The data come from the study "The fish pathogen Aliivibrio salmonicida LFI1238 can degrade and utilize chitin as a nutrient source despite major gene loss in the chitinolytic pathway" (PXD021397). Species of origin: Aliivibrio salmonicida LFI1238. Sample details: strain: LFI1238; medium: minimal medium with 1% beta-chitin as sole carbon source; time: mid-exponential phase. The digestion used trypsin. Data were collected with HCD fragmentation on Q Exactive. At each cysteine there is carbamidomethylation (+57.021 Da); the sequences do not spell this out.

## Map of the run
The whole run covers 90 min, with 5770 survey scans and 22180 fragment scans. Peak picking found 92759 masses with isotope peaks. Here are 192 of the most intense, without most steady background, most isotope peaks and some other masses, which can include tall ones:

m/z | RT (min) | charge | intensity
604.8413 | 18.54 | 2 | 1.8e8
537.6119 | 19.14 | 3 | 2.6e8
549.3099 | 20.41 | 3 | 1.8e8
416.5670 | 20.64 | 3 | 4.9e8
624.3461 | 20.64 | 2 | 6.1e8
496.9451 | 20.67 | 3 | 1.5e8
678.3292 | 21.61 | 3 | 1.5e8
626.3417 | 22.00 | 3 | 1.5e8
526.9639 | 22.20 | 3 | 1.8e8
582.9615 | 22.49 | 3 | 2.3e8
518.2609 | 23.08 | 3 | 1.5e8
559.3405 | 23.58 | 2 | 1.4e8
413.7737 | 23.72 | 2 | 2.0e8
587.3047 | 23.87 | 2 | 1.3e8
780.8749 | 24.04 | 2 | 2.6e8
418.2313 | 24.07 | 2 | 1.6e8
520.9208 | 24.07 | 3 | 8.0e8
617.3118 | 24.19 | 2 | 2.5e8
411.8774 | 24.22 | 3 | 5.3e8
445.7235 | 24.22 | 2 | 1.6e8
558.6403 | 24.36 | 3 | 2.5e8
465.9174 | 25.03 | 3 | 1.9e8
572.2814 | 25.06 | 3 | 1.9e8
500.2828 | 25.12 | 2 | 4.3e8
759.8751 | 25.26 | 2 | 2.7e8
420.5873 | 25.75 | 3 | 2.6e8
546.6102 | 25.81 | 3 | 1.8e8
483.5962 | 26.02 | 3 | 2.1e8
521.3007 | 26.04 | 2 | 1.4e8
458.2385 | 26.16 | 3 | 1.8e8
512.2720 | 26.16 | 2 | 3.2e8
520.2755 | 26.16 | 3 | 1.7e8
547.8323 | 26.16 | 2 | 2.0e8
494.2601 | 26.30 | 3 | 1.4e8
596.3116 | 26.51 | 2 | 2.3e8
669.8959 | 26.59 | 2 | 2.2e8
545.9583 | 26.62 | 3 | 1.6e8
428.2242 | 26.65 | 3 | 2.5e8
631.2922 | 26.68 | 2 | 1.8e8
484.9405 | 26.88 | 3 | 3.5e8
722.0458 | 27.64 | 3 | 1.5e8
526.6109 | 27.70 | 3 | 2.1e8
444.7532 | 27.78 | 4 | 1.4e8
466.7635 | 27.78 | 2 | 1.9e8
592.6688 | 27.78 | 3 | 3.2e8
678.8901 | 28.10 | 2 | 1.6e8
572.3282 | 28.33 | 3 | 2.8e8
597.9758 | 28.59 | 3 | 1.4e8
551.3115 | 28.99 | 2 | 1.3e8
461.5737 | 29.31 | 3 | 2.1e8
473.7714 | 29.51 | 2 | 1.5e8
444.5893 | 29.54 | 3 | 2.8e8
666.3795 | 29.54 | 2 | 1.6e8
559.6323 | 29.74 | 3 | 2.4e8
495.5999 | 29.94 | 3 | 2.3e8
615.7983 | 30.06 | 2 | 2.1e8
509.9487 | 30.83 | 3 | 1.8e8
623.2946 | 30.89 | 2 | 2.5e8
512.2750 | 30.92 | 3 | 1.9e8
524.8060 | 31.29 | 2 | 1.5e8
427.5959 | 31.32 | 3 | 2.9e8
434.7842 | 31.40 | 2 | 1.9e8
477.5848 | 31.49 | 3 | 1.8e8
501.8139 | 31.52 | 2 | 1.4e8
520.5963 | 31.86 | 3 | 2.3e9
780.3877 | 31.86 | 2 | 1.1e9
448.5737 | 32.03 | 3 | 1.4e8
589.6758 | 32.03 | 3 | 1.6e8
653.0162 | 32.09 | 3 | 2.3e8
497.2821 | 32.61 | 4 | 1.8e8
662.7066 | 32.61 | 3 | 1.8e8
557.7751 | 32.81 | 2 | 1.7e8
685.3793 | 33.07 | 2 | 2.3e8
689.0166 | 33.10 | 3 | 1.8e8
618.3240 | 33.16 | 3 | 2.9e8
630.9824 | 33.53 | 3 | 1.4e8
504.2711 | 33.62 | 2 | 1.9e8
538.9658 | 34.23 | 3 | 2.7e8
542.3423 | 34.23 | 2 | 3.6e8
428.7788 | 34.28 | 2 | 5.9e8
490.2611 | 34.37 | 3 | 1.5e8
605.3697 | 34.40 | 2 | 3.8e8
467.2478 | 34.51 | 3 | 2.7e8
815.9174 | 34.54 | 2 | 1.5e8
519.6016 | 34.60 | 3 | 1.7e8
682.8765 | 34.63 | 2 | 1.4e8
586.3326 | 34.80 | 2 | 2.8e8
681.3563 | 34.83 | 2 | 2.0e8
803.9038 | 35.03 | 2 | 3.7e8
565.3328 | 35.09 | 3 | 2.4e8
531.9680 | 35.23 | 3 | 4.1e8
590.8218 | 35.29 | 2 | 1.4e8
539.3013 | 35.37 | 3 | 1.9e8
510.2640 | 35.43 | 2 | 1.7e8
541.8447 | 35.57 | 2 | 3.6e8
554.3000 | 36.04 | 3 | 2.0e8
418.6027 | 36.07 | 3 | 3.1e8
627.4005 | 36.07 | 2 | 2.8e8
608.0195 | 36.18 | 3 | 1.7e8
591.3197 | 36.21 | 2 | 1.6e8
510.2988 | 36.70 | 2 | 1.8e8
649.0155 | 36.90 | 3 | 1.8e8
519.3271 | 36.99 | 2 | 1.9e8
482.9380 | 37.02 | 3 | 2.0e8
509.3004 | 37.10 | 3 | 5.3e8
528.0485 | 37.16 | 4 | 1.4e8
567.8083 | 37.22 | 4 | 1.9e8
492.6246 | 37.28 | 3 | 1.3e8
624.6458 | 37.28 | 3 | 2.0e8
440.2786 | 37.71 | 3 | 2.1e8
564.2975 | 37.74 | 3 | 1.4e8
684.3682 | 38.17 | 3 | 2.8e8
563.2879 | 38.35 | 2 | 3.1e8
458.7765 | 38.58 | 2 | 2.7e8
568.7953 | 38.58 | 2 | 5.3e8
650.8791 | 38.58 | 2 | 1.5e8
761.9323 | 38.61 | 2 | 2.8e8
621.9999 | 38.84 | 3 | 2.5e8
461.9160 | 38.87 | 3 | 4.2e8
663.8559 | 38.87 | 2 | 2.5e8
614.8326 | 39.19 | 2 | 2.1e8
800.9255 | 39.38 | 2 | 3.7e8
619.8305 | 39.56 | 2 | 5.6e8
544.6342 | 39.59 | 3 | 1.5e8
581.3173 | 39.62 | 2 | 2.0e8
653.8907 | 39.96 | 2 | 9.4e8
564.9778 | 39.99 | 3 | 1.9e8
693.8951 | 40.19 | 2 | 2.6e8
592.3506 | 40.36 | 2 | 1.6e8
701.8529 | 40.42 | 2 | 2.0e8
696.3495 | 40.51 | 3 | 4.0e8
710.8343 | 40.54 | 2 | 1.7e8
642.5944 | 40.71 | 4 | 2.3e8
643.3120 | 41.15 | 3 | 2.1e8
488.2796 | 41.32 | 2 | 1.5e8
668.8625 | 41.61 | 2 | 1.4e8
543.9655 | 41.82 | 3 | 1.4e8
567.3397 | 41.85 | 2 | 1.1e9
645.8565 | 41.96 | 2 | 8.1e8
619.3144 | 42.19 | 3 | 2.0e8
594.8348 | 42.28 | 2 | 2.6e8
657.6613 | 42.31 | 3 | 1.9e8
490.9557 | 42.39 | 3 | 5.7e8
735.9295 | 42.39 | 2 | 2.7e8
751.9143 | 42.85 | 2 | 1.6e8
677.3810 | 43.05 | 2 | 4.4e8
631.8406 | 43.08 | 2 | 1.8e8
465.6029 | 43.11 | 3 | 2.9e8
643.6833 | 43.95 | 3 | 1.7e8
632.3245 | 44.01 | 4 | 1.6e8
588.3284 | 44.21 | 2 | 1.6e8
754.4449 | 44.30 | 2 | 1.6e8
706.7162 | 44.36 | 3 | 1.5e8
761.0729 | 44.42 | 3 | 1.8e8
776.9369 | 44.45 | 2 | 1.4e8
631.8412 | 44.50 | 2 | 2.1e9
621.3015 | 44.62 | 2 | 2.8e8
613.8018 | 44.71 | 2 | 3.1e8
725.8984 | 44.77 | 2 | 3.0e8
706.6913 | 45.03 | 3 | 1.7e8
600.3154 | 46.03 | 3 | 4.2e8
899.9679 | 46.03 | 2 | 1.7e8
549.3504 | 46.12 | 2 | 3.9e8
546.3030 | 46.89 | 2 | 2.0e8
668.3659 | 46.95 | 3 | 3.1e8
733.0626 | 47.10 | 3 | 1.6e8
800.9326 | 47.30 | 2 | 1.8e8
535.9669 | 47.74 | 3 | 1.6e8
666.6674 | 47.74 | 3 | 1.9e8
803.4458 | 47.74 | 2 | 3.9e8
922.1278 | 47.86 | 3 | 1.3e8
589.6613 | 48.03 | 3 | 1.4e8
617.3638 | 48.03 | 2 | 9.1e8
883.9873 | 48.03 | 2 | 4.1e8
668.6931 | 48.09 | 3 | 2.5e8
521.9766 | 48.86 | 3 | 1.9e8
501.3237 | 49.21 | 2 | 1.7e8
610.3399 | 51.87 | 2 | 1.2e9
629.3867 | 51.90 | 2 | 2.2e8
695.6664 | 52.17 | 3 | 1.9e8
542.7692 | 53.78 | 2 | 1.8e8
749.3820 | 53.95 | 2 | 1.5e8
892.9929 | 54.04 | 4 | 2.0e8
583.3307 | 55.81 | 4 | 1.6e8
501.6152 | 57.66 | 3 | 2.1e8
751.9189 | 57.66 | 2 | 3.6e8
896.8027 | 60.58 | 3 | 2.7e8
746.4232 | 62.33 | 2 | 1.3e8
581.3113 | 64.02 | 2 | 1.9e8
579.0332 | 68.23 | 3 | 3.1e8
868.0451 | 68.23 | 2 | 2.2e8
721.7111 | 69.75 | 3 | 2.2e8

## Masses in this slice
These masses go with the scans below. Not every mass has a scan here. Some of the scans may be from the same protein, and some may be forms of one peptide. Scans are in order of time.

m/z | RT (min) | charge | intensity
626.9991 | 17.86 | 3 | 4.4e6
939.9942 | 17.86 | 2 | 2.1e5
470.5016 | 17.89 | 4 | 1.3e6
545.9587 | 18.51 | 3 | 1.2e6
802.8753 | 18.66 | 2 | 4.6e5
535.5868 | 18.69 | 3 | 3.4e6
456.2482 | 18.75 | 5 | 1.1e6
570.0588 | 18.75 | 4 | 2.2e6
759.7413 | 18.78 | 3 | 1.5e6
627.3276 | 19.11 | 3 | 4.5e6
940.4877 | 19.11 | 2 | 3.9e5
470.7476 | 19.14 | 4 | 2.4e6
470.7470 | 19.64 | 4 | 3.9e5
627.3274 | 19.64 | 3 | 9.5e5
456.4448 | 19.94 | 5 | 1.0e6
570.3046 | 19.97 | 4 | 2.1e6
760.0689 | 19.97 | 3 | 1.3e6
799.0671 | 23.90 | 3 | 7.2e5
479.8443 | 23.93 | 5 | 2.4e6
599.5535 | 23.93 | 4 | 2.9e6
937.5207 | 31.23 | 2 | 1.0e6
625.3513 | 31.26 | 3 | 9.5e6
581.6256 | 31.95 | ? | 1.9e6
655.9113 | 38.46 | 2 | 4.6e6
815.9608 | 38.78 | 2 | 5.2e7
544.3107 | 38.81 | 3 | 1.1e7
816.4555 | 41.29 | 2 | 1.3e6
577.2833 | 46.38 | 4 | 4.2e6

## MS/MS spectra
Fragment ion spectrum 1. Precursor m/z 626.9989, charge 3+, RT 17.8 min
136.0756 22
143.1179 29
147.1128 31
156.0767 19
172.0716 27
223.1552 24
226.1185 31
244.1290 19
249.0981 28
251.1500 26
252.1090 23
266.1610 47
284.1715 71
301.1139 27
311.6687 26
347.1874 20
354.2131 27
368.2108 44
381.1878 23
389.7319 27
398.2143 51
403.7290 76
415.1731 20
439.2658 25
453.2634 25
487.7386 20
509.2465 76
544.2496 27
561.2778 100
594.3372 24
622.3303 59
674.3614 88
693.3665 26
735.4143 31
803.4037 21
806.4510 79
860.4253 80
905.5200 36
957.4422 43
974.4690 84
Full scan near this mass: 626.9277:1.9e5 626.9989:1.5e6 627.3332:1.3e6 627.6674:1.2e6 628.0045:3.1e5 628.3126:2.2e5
Best candidate: DKQHILAVNGEIYNHK
Probability correct: 99%
Source protein: asparagine synthase (glutamine-hydrolyzing) (asnB, B6EHL2)
Ions assigned: 147.1128 [y1]; 284.1715 [y2]; 398.2143 [y3]; 561.2778 [y4]; 674.3614 [y5]; 803.4037 [y6]; 860.4253 [y7]; 974.4690 [y8]; 487.7386 [y8^2+]; 244.1290 [b2]; 509.2465 [b4]; 622.3303 [b5]; 311.6687 [b5^2+]; 735.4143 [b6]; 368.2108 [b6^2+]; 806.4510 [b7]; 403.7290 [b7^2+]; 905.5200 [b8]; 453.2634 [b8^2+]; 266.1610 [y2-H2O]; 381.1878 [y3-NH3]; 544.2496 [y4-NH3]; 957.4422 [y8-NH3]; 226.1185 [b2-H2O]; 594.3372 [a5]; 172.0716 [int. NG]; 223.1552 [int. HI-CO]; 251.1500 [int. HI]; 252.1090 [int. NH]; 301.1139 [int. NGE]; 415.1731 [int. YNH]; 136.0756 [imm. Y]

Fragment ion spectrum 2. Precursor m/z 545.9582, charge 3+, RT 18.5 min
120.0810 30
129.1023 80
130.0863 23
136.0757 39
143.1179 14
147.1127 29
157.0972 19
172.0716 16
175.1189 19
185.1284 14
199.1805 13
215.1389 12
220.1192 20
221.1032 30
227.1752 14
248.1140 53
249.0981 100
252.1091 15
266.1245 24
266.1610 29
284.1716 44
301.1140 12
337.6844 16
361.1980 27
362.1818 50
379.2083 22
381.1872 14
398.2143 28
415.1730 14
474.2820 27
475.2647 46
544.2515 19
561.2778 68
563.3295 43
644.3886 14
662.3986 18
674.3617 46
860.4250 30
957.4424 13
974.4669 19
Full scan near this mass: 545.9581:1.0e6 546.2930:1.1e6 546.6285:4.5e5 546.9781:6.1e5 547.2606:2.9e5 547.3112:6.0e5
Compared with scan 1, the neutral mass is about 243.12 Da lighter. Recurring here: scan 1's y1, y2, y3, y4, y5, y7 and y8. Shifted by that mass: scan 1's b4 to 266.1245 (b2 here), b5 to 379.2083 (b3 here), b7 to 563.3295 (b5 here), b8 to 662.3986 (b6 here).
Best candidate: QHILAVNGEIYNHK
Probability correct: 99%
Source protein: asparagine synthase (glutamine-hydrolyzing) (asnB, B6EHL2)
Ions assigned: 147.1127 [y1]; 284.1716 [y2]; 398.2143 [y3]; 561.2778 [y4]; 674.3617 [y5]; 337.6844 [y5^2+]; 860.4250 [y7]; 974.4669 [y8]; 266.1245 [b2]; 379.2083 [b3]; 563.3295 [b5]; 662.3986 [b6]; 129.1023 [y1-H2O]; 130.0863 [y1-NH3]; 266.1610 [y2-H2O]; 381.1872 [y3-NH3]; 544.2515 [y4-NH3]; 957.4424 [y8-NH3]; 248.1140 [b2-H2O]; 249.0981 [b2-NH3]; 361.1980 [b3-H2O]; 362.1818 [b3-NH3]; 474.2820 [b4-H2O]; 475.2647 [b4-NH3]; 644.3886 [b6-H2O]; 172.0716 [int. NG]; 185.1284 [int. LA]; 199.1805 [int. IL-CO]; 227.1752 [int. IL]; 252.1091 [int. NH]; 301.1140 [int. NGE]; 415.1730 [int. YNH]; 136.0757 [imm. Y]

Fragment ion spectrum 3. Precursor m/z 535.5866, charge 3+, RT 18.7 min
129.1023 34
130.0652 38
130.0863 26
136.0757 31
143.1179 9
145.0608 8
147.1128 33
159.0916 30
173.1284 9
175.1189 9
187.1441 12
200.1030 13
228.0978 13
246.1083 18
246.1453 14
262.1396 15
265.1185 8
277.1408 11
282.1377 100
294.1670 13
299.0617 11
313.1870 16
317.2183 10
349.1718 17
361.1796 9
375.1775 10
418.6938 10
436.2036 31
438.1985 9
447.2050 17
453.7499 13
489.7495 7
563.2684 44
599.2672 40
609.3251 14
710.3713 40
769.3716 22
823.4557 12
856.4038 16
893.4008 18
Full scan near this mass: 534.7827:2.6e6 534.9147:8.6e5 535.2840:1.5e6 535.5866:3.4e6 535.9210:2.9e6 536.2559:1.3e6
Best candidate: HRGPDWSGIYSSDK
Probability correct: 99%
Source protein: asparagine synthase (glutamine-hydrolyzing) (asnB, B6EHL2)
Ions assigned: 147.1128 [y1]; 262.1396 [y2]; 349.1718 [y3]; 436.2036 [y4]; 599.2672 [y5]; 769.3716 [y7]; 856.4038 [y8]; 294.1670 [b2]; 563.2684 [b5]; 282.1377 [b5^2+]; 375.1775 [b6^2+]; 418.6938 [b7^2+]; 893.4008 [b8]; 447.2050 [b8^2+]; 129.1023 [y1-H2O]; 130.0863 [y1-NH3]; 277.1408 [b2-NH3]; 438.1985 [b8-H2O^2+]; 136.0757 [imm. Y]; 159.0916 [imm. W]
Likely co-fragmented peptide: SGTLTYEAVK, charge 2, m/z 534.78; its peaks: 145.0608 [b2]; 246.1083 [b3]; 317.2183 [y3]; 609.3251 [y5]; 710.3713 [y6]; 823.4557 [y7]

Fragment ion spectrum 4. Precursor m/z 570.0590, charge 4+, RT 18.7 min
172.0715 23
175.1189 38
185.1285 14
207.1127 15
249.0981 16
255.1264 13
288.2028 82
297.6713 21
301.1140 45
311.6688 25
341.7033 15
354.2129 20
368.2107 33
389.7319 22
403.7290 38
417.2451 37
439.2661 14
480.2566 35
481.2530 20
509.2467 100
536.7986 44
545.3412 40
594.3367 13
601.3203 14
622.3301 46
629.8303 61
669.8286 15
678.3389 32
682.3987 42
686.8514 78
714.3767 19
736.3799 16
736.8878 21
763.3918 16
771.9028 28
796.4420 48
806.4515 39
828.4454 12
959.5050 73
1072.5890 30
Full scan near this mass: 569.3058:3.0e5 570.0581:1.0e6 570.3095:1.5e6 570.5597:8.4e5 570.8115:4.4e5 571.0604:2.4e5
Compared with scan 1, this peptide measures about 398.23 Da heavier. Shared peaks include scan 1's b4, b5, b5^2+, b6^2+, b7 and b7^2+. Moved by the same mass: that scan's y1 to 545.3412 (y4 here), y2 to 682.3987 (y5 here), y3 to 796.4420 (y6 here), y4 to 959.5050 (y7 here), y5 to 1072.5890 (y8 here).
Best candidate: DKQHILAVNGEIYNHKELR
Probability correct: 99%
Source protein: asparagine synthase (glutamine-hydrolyzing) (asnB, B6EHL2)
Ions assigned: 175.1189 [y1]; 288.2028 [y2]; 417.2451 [y3]; 545.3412 [y4]; 682.3987 [y5]; 341.7033 [y5^2+]; 796.4420 [y6]; 959.5050 [y7]; 480.2566 [y7^2+]; 1072.5890 [y8]; 536.7986 [y8^2+]; 601.3203 [y9^2+]; 629.8303 [y10^2+]; 686.8514 [y11^2+]; 736.3799 [y12^2+]; 771.9028 [y13^2+]; 828.4454 [y14^2+]; 509.2467 [b4]; 255.1264 [b4^2+]; 622.3301 [b5]; 311.6688 [b5^2+]; 368.2107 [b6^2+]; 806.4515 [b7]; 403.7290 [b7^2+]; 678.3389 [y11-NH3^2+]; 763.3918 [y13-NH3^2+]; 481.2530 [a4]; 594.3367 [a5]; 172.0715 [int. NG]; 185.1285 [int. LA]; 301.1140 [int. NGE]; 736.8878 [y12^2+ M+1]

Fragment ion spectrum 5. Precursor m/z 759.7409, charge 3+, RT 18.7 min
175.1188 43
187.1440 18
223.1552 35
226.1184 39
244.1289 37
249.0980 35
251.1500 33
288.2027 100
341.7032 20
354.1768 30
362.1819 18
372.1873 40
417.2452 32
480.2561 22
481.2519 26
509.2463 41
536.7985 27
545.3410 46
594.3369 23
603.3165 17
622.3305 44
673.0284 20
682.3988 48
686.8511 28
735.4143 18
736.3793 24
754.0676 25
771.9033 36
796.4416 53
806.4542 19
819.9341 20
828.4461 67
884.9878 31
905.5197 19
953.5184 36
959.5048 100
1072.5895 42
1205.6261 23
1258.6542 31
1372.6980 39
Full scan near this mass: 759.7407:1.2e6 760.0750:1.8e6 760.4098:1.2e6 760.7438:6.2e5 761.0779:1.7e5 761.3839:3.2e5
Same neutral mass as scan 4, in a different charge state and at about the same time. Shared peaks include scan 4's y7, y7^2+, y8, y8^2+, y11^2+, y12^2+, y13^2+ and y14^2+.
Best candidate: DKQHILAVNGEIYNHKELR
Probability correct: 99%
Source protein: asparagine synthase (glutamine-hydrolyzing) (asnB, B6EHL2)
Ions assigned: 175.1188 [y1]; 288.2027 [y2]; 417.2452 [y3]; 545.3410 [y4]; 682.3988 [y5]; 341.7032 [y5^2+]; 796.4416 [y6]; 959.5048 [y7]; 480.2561 [y7^2+]; 1072.5895 [y8]; 536.7985 [y8^2+]; 1258.6542 [y10]; 1372.6980 [y11]; 686.8511 [y11^2+]; 736.3793 [y12^2+]; 771.9033 [y13^2+]; 828.4461 [y14^2+]; 884.9878 [y15^2+]; 953.5184 [y16^2+]; 244.1289 [b2]; 372.1873 [b3]; 509.2463 [b4]; 622.3305 [b5]; 735.4143 [b6]; 806.4542 [b7]; 905.5197 [b8]; 1205.6261 [b11]; 603.3165 [b11^2+]; 819.9341 [y14-NH3^2+]; 226.1184 [b2-H2O]; 354.1768 [b3-H2O]; 481.2519 [a4]; 594.3369 [a5]; 754.0676 [precursor-NH3^3+]; 223.1552 [int. HI-CO]; 251.1500 [int. HI]

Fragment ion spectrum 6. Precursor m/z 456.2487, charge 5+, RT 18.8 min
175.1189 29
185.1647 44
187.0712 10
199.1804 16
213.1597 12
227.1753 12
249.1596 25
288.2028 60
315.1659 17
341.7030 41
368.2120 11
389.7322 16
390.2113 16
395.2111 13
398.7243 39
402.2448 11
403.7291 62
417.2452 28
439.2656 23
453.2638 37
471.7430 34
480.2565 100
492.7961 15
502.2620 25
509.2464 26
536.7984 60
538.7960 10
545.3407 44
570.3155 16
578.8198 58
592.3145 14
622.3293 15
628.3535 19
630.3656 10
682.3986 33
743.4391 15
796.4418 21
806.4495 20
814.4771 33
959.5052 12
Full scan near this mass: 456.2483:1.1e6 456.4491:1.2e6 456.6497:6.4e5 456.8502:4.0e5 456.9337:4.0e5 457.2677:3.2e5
The same neutral mass as scan 4, at another charge and at about the same time. Recurring here: scan 4's y3, y4, y5, y5^2+, y6, y7, y7^2+ and y8^2+.
Best candidate: DKQHILAVNGEIYNHKELR
Probability correct: 99%
Source protein: asparagine synthase (glutamine-hydrolyzing) (asnB, B6EHL2)
Ions assigned: 175.1189 [y1]; 288.2028 [y2]; 417.2452 [y3]; 545.3407 [y4]; 682.3986 [y5]; 341.7030 [y5^2+]; 796.4418 [y6]; 398.7243 [y6^2+]; 959.5052 [y7]; 480.2565 [y7^2+]; 536.7984 [y8^2+]; 509.2464 [b4]; 622.3293 [b5]; 368.2120 [b6^2+]; 806.4495 [b7]; 403.7291 [b7^2+]; 453.2638 [b8^2+]; 538.7960 [b10^2+]; 390.2113 [y6-NH3^2+]; 471.7430 [y7-NH3^2+]; 592.3145 [y9-H2O^2+]; 187.0712 [int. GE]; 199.1804 [int. IL-CO]; 227.1753 [int. IL]

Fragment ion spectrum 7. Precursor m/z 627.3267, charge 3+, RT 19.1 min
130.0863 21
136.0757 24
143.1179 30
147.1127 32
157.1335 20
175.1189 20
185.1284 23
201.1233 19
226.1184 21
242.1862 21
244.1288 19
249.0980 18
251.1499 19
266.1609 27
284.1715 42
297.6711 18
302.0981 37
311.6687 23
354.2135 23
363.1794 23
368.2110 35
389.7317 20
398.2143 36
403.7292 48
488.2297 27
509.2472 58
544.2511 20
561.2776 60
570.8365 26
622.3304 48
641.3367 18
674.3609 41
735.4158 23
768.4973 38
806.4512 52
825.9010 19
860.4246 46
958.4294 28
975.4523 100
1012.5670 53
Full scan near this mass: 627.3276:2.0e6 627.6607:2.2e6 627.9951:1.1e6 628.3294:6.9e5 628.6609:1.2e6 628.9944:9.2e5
Compared with scan 1, the neutral mass is about 0.98 Da heavier. Recurring here: that scan's b7, b7^2+, y1, y2, y3, y4, y5 and y7. Shifted by that mass, divided by the ion's charge: that scan's y8 to 975.4523, y8^2+ to 488.2297.
Best candidate: DKQHILAVN(+0.98)GEIYNHK
Probability correct: 99%
Source protein: asparagine synthase (glutamine-hydrolyzing) (asnB, B6EHL2)
Ions assigned: 147.1127 [y1]; 284.1715 [y2]; 398.2143 [y3]; 561.2776 [y4]; 674.3609 [y5]; 860.4246 [y7]; 975.4523 [y8]; 488.2297 [y8^2+]; 244.1288 [b2]; 509.2472 [b4]; 622.3304 [b5]; 311.6687 [b5^2+]; 735.4158 [b6]; 368.2110 [b6^2+]; 806.4512 [b7]; 403.7292 [b7^2+]; 130.0863 [y1-NH3]; 266.1609 [y2-H2O]; 544.2511 [y4-NH3]; 958.4294 [y8-NH3]; 226.1184 [b2-H2O]; 157.1335 [int. LA-CO]; 185.1284 [int. LA]; 251.1499 [int. HI]; 302.0981 [int. N(+0.98)GE]; 136.0757 [imm. Y]

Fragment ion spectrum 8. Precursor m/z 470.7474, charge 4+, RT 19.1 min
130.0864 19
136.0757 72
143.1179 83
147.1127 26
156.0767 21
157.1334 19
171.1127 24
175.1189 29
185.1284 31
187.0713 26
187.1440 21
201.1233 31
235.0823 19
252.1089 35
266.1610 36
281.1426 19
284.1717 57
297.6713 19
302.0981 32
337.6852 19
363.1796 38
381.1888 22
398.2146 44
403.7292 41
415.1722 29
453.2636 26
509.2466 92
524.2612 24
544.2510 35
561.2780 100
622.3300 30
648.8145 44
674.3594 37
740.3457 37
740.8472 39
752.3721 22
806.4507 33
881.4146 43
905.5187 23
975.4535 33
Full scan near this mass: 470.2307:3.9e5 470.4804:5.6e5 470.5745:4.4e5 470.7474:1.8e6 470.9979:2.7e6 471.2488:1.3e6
Same neutral mass as scan 7, in a different charge state and at about the same time. The peaks in common include scan 7's b7, b7^2+, y1, y2, y3, y4, y5 and y8.
Best candidate: DKQHILAVN(+0.98)GEIYNHK
Probability correct: 85%
Runners-up: anything else (confidence 15%)
Source protein: asparagine synthase (glutamine-hydrolyzing) (asnB, B6EHL2)
Ions assigned: 147.1127 [y1]; 284.1717 [y2]; 398.2146 [y3]; 561.2780 [y4]; 281.1426 [y4^2+]; 674.3594 [y5]; 337.6852 [y5^2+]; 975.4535 [y8]; 509.2466 [b4]; 622.3300 [b5]; 806.4507 [b7]; 403.7292 [b7^2+]; 905.5187 [b8]; 453.2636 [b8^2+]; 130.0864 [y1-NH3]; 266.1610 [y2-H2O]; 381.1888 [y3-NH3]; 544.2510 [y4-NH3]; 143.1179 [int. AV-CO]; 157.1334 [int. LA-CO]; 171.1127 [int. AV]; 185.1284 [int. LA]; 187.0713 [int. GE]; 252.1089 [int. NH]; 302.0981 [int. N(+0.98)GE]; 415.1722 [int. YNH]; 136.0757 [imm. Y]

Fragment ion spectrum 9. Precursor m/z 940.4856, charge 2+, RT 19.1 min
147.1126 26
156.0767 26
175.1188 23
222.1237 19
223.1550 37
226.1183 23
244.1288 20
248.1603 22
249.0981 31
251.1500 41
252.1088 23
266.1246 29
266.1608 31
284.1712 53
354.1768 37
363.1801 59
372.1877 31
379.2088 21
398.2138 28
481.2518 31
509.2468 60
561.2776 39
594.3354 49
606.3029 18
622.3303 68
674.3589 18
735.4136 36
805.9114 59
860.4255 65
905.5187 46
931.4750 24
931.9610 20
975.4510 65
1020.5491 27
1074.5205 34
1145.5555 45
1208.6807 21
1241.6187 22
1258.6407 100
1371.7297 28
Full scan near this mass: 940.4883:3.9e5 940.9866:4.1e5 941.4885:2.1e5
The same neutral mass as scan 7, in a different charge state and at about the same time. The peaks in common include that scan's b6, y1, y2, y3, y4, y5, y7 and y8.
Best candidate: DKQHILAVN(+0.98)GEIYNHK
Probability correct: 99%
Source protein: asparagine synthase (glutamine-hydrolyzing) (asnB, B6EHL2)
Ions assigned: 147.1126 [y1]; 284.1712 [y2]; 398.2138 [y3]; 561.2776 [y4]; 674.3589 [y5]; 860.4255 [y7]; 975.4510 [y8]; 1074.5205 [y9]; 1145.5555 [y10]; 1258.6407 [y11]; 1371.7297 [y12]; 244.1288 [b2]; 372.1877 [b3]; 509.2468 [b4]; 622.3303 [b5]; 735.4136 [b6]; 905.5187 [b8]; 1020.5491 [b9]; 266.1608 [y2-H2O]; 1241.6187 [y11-NH3]; 226.1183 [b2-H2O]; 354.1768 [b3-H2O]; 481.2518 [a4]; 594.3354 [a5]; 931.4750 [precursor-H2O^2+]; 223.1550 [int. HI-CO]; 251.1500 [int. HI]; 252.1088 [int. NH]; 266.1246 [int. QH]; 379.2088 [int. QHI]

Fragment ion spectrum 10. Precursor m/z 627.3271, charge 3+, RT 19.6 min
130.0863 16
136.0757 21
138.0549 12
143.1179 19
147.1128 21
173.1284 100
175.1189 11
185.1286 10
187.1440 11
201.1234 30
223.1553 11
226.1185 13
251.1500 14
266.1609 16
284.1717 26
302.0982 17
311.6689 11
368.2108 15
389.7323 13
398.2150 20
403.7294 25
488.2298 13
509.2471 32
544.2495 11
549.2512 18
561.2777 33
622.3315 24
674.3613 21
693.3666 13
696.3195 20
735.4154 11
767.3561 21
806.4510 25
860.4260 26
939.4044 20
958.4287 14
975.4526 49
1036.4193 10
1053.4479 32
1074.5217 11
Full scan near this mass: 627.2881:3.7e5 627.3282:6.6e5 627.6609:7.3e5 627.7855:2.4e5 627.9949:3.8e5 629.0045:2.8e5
The same neutral mass as scan 8, at another charge. Shared peaks include that scan's b7, b7^2+, y1, y2, y3, y4, y5 and y8.
Best candidate: DKQHILAVN(+0.98)GEIYNHK
Probability correct: 99%
Source protein: asparagine synthase (glutamine-hydrolyzing) (asnB, B6EHL2)
Ions assigned: 147.1128 [y1]; 284.1717 [y2]; 398.2150 [y3]; 561.2777 [y4]; 674.3613 [y5]; 860.4260 [y7]; 975.4526 [y8]; 488.2298 [y8^2+]; 1074.5217 [y9]; 509.2471 [b4]; 622.3315 [b5]; 311.6689 [b5^2+]; 735.4154 [b6]; 368.2108 [b6^2+]; 806.4510 [b7]; 403.7294 [b7^2+]; 130.0863 [y1-NH3]; 266.1609 [y2-H2O]; 544.2495 [y4-NH3]; 958.4287 [y8-NH3]; 226.1185 [b2-H2O]; 185.1286 [int. LA]; 223.1553 [int. HI-CO]; 251.1500 [int. HI]; 302.0982 [int. N(+0.98)GE]; 136.0757 [imm. Y]

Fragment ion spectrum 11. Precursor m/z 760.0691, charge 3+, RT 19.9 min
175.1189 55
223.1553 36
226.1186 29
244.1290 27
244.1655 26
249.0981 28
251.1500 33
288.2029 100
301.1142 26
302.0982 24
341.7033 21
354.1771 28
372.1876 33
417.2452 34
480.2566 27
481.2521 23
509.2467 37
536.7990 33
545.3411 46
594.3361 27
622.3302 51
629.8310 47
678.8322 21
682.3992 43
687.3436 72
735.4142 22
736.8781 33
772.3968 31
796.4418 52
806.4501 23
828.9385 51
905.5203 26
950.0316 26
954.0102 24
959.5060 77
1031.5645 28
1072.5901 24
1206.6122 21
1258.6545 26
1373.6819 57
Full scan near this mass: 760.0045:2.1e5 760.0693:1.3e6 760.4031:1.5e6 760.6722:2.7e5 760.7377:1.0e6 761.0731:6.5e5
Relative to scan 6, the neutral mass is about 0.98 Da heavier. Recurring here: scan 6's y3, y4, y5, y5^2+, y6, y7, y7^2+ and y8^2+.
Best candidate: DKQHILAVN(+0.98)GEIYNHKELR
Probability correct: 99%
Source protein: asparagine synthase (glutamine-hydrolyzing) (asnB, B6EHL2)
Ions assigned: 175.1189 [y1]; 288.2029 [y2]; 417.2452 [y3]; 545.3411 [y4]; 682.3992 [y5]; 341.7033 [y5^2+]; 796.4418 [y6]; 959.5060 [y7]; 480.2566 [y7^2+]; 1072.5901 [y8]; 536.7990 [y8^2+]; 1258.6545 [y10]; 629.8310 [y10^2+]; 1373.6819 [y11]; 687.3436 [y11^2+]; 736.8781 [y12^2+]; 772.3968 [y13^2+]; 828.9385 [y14^2+]; 954.0102 [y16^2+]; 244.1290 [b2]; 372.1876 [b3]; 509.2467 [b4]; 622.3302 [b5]; 735.4142 [b6]; 806.4501 [b7]; 905.5203 [b8]; 1206.6122 [b11]; 678.8322 [y11-NH3^2+]; 226.1186 [b2-H2O]; 354.1771 [b3-H2O]; 481.2521 [a4]; 594.3361 [a5]; 223.1553 [int. HI-CO]; 251.1500 [int. HI]; 302.0982 [int. N(+0.98)GE]

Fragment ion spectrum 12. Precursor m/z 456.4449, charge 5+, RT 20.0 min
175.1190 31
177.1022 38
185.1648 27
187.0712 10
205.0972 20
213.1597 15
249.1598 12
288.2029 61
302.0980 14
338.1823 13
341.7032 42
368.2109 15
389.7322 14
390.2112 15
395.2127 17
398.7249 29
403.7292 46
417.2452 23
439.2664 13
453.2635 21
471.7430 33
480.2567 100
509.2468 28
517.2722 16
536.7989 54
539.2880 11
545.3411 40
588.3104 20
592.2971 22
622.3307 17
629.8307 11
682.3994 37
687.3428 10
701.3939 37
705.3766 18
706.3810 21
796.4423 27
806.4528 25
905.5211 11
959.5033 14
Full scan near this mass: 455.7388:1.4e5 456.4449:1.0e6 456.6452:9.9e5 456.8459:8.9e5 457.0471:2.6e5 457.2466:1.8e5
Same neutral mass as scan 11, at another charge and at about the same time. The peaks in common include that scan's y5, y5^2+, y6, y7, y7^2+, y8^2+, y10^2+ and y11^2+.
Best candidate: DKQHILAVN(+0.98)GEIYNHKELR
Probability correct: 99%
Source protein: asparagine synthase (glutamine-hydrolyzing) (asnB, B6EHL2)
Ions assigned: 175.1190 [y1]; 288.2029 [y2]; 417.2452 [y3]; 545.3411 [y4]; 682.3994 [y5]; 341.7032 [y5^2+]; 796.4423 [y6]; 398.7249 [y6^2+]; 959.5033 [y7]; 480.2567 [y7^2+]; 536.7989 [y8^2+]; 629.8307 [y10^2+]; 687.3428 [y11^2+]; 509.2468 [b4]; 622.3307 [b5]; 368.2109 [b6^2+]; 806.4528 [b7]; 403.7292 [b7^2+]; 905.5211 [b8]; 453.2635 [b8^2+]; 539.2880 [b10^2+]; 390.2112 [y6-NH3^2+]; 471.7430 [y7-NH3^2+]; 395.2127 [b7-NH3^2+]; 187.0712 [int. GE]; 302.0980 [int. N(+0.98)GE]

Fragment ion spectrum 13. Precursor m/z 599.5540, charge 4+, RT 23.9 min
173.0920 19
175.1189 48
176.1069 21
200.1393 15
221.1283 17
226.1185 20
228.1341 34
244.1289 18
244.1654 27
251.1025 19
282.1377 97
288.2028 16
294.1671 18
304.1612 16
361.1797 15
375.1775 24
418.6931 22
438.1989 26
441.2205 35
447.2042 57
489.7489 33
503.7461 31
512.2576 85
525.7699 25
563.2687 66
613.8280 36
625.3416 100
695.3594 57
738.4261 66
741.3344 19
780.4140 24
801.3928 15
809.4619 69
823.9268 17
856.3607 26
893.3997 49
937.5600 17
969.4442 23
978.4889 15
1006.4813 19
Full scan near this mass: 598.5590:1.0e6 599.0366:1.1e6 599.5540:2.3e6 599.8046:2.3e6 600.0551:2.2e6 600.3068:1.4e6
Relative to scan 3, this peptide measures about 790.45 Da heavier. Shared peaks include scan 3's b2, b5, b5^2+, b6^2+, b7^2+, b8 and b8^2+. Moved by the same mass: scan 3's y1 to 937.5600 (y8 here).
Best candidate: HRGPDWSGIYSSDKAILAHER
Probability correct: 99%
Source protein: asparagine synthase (glutamine-hydrolyzing) (asnB, B6EHL2)
Ions assigned: 175.1189 [y1]; 304.1612 [y2]; 441.2205 [y3]; 512.2576 [y4]; 625.3416 [y5]; 738.4261 [y6]; 809.4619 [y7]; 937.5600 [y8]; 613.8280 [y11^2+]; 695.3594 [y12^2+]; 780.4140 [y14^2+]; 823.9268 [y15^2+]; 294.1671 [b2]; 563.2687 [b5]; 282.1377 [b5^2+]; 375.1775 [b6^2+]; 418.6931 [b7^2+]; 893.3997 [b8]; 447.2042 [b8^2+]; 1006.4813 [b9]; 503.7461 [b9^2+]; 438.1989 [b8-H2O^2+]; 978.4889 [a9]; 200.1393 [int. KA]; 244.1289 [int. DK]; 251.1025 [int. YS]

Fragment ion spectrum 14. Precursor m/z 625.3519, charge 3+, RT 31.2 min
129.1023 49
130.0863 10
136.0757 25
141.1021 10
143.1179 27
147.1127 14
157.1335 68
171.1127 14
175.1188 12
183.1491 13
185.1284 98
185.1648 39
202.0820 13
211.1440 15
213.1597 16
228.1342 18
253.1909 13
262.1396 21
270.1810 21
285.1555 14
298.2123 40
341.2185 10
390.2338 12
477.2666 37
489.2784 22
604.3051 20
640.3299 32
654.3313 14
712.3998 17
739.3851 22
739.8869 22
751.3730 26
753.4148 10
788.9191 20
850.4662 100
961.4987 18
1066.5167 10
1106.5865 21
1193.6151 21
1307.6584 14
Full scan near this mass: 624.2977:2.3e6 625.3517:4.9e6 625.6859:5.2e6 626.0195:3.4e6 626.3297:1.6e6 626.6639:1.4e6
Best candidate: LAIVGLNSGAQPLYSKDK
Probability correct: 99%
Source protein: asparagine synthase (glutamine-hydrolyzing) (asnB, B6EHL2)
Ions assigned: 147.1127 [y1]; 262.1396 [y2]; 390.2338 [y3]; 477.2666 [y4]; 640.3299 [y5]; 753.4148 [y6]; 850.4662 [y7]; 1106.5865 [y10]; 1193.6151 [y11]; 1307.6584 [y12]; 654.3313 [y12^2+]; 739.3851 [y14^2+]; 788.9191 [y15^2+]; 185.1284 [b2]; 298.2123 [b3]; 129.1023 [y1-H2O]; 130.0863 [y1-NH3]; 961.4987 [y8-NH3]; 157.1335 [a2]; 143.1179 [int. GL-CO]; 171.1127 [int. GL]; 183.1491 [int. PL-CO]; 185.1648 [int. IV-CO]; 202.0820 [int. NS]; 211.1440 [int. PL]; 213.1597 [int. IV]; 228.1342 [int. LN]; 270.1810 [int. IVG]; 285.1555 [int. GLN]; 341.2185 [int. AIVG]; 136.0757 [imm. Y]; 739.8869 [y14^2+ M+1]

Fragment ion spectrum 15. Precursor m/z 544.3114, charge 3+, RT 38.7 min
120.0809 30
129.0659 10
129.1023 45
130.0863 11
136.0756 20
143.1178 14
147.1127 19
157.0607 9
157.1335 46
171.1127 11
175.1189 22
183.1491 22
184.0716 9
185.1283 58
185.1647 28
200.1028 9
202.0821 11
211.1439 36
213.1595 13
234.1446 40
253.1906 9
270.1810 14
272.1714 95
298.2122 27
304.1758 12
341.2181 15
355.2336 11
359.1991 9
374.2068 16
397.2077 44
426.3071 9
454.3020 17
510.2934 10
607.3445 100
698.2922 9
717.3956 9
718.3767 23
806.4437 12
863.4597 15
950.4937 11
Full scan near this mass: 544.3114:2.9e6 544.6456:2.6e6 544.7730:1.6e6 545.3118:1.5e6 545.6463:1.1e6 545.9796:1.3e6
Against scan 14, this peptide measures about 243.12 Da lighter. Recurring here: scan 14's b2, b3 and y1. Shifted by that mass: that scan's y4 to 234.1446 (y2 here), y5 to 397.2077 (y3 here), y6 to 510.2934 (y4 here), y7 to 607.3445 (y5 here), y10 to 863.4597 (y8 here).
Best candidate: LAIVGLNSGAQPLYSK
Probability correct: 99%
Source protein: asparagine synthase (glutamine-hydrolyzing) (asnB, B6EHL2)
Ions assigned: 147.1127 [y1]; 234.1446 [y2]; 397.2077 [y3]; 510.2934 [y4]; 607.3445 [y5]; 304.1758 [y5^2+]; 806.4437 [y7]; 863.4597 [y8]; 950.4937 [y9]; 185.1283 [b2]; 298.2122 [b3]; 454.3020 [b5]; 129.1023 [y1-H2O]; 130.0863 [y1-NH3]; 717.3956 [y6-H2O]; 718.3767 [y6-NH3]; 359.1991 [y6-H2O^2+]; 157.1335 [a2]; 426.3071 [a5]; 129.0659 [int. GA]; 143.1178 [int. GL-CO]; 171.1127 [int. GL]; 183.1491 [int. PL-CO]; 184.0716 [int. NS-H2O]; 185.1647 [int. IV-CO]; 200.1028 [int. AQ]; 202.0821 [int. NS]; 211.1439 [int. PL]; 213.1595 [int. IV]; 270.1810 [int. IVG]; 341.2181 [int. AIVG]; 374.2068 [int. PLY]; 136.0756 [imm. Y]

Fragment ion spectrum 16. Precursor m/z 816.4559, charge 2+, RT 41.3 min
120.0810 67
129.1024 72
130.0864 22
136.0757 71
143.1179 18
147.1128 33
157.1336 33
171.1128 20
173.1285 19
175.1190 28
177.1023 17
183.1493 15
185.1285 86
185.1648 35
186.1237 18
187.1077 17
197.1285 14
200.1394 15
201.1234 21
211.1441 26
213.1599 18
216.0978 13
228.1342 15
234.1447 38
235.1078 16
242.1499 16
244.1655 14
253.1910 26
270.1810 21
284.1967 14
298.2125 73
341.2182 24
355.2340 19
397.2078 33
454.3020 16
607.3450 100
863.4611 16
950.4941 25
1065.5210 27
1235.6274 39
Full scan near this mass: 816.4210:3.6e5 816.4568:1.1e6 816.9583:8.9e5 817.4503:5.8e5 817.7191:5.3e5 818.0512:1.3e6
Relative to scan 15, the neutral mass is about 0.98 Da heavier. The peaks in common include scan 15's b3, b5, y1, y2, y3, y5, y8 and y9.
Best candidate: LAIVGLN(+0.98)SGAQPLYSK
Probability correct: 99%
Source protein: asparagine synthase (glutamine-hydrolyzing) (asnB, B6EHL2)
Ions assigned: 147.1128 [y1]; 234.1447 [y2]; 397.2078 [y3]; 607.3450 [y5]; 863.4611 [y8]; 950.4941 [y9]; 1065.5210 [y10]; 1235.6274 [y12]; 185.1285 [b2]; 298.2125 [b3]; 454.3020 [b5]; 129.1024 [y1-H2O]; 130.0864 [y1-NH3]; 157.1336 [a2]; 143.1179 [int. GL-CO]; 171.1128 [int. GL]; 183.1493 [int. PL-CO]; 185.1648 [int. IV-CO]; 211.1441 [int. PL]; 213.1599 [int. IV]; 216.0978 [int. SGA]; 270.1810 [int. IVG]; 284.1967 [int. AIV]; 341.2182 [int. AIVG]; 136.0757 [imm. Y]

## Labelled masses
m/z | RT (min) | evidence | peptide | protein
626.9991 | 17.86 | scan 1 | DKQHILAVNGEIYNHK | asnB
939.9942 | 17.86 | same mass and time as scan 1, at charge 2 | DKQHILAVNGEIYNHK | asnB
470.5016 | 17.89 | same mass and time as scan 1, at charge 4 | DKQHILAVNGEIYNHK | asnB
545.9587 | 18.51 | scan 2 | QHILAVNGEIYNHK | asnB
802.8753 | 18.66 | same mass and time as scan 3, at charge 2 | HRGPDWSGIYSSDK | asnB
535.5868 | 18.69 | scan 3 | HRGPDWSGIYSSDK | asnB
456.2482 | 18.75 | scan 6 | DKQHILAVNGEIYNHKELR | asnB
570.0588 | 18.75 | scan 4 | DKQHILAVNGEIYNHKELR | asnB
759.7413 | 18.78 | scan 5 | DKQHILAVNGEIYNHKELR | asnB
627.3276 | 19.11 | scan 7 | DKQHILAVN(+0.98)GEIYNHK | asnB
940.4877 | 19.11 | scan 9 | DKQHILAVN(+0.98)GEIYNHK | asnB
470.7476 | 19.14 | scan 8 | DKQHILAVN(+0.98)GEIYNHK | asnB
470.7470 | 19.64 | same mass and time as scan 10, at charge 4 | DKQHILAVN(+0.98)GEIYNHK | asnB
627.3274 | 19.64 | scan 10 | DKQHILAVN(+0.98)GEIYNHK | asnB
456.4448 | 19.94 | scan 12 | DKQHILAVN(+0.98)GEIYNHKELR | asnB
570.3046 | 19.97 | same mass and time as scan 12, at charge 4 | DKQHILAVN(+0.98)GEIYNHKELR | asnB
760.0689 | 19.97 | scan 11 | DKQHILAVN(+0.98)GEIYNHKELR | asnB
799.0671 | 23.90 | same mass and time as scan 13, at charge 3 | HRGPDWSGIYSSDKAILAHER | asnB
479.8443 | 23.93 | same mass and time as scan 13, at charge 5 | HRGPDWSGIYSSDKAILAHER | asnB
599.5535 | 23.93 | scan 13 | HRGPDWSGIYSSDKAILAHER | asnB
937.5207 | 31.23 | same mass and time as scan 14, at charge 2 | LAIVGLNSGAQPLYSKDK | asnB
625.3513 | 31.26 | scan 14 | LAIVGLNSGAQPLYSKDK | asnB
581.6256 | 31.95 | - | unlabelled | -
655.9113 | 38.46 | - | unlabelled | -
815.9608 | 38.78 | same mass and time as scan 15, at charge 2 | LAIVGLNSGAQPLYSK | asnB
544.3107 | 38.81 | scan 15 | LAIVGLNSGAQPLYSK | asnB
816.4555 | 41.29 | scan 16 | LAIVGLN(+0.98)SGAQPLYSK | asnB
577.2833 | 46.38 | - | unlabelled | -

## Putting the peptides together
- Scans 1, 2, 3, 4, 5, 6, 7, 8, 9, 10, 11, 12, 13, 14, 15 and 16: 7 peptides of asparagine synthase (glutamine-hydrolyzing) (asnB, B6EHL2). These scans cover residues 30-85 of its 555 residues.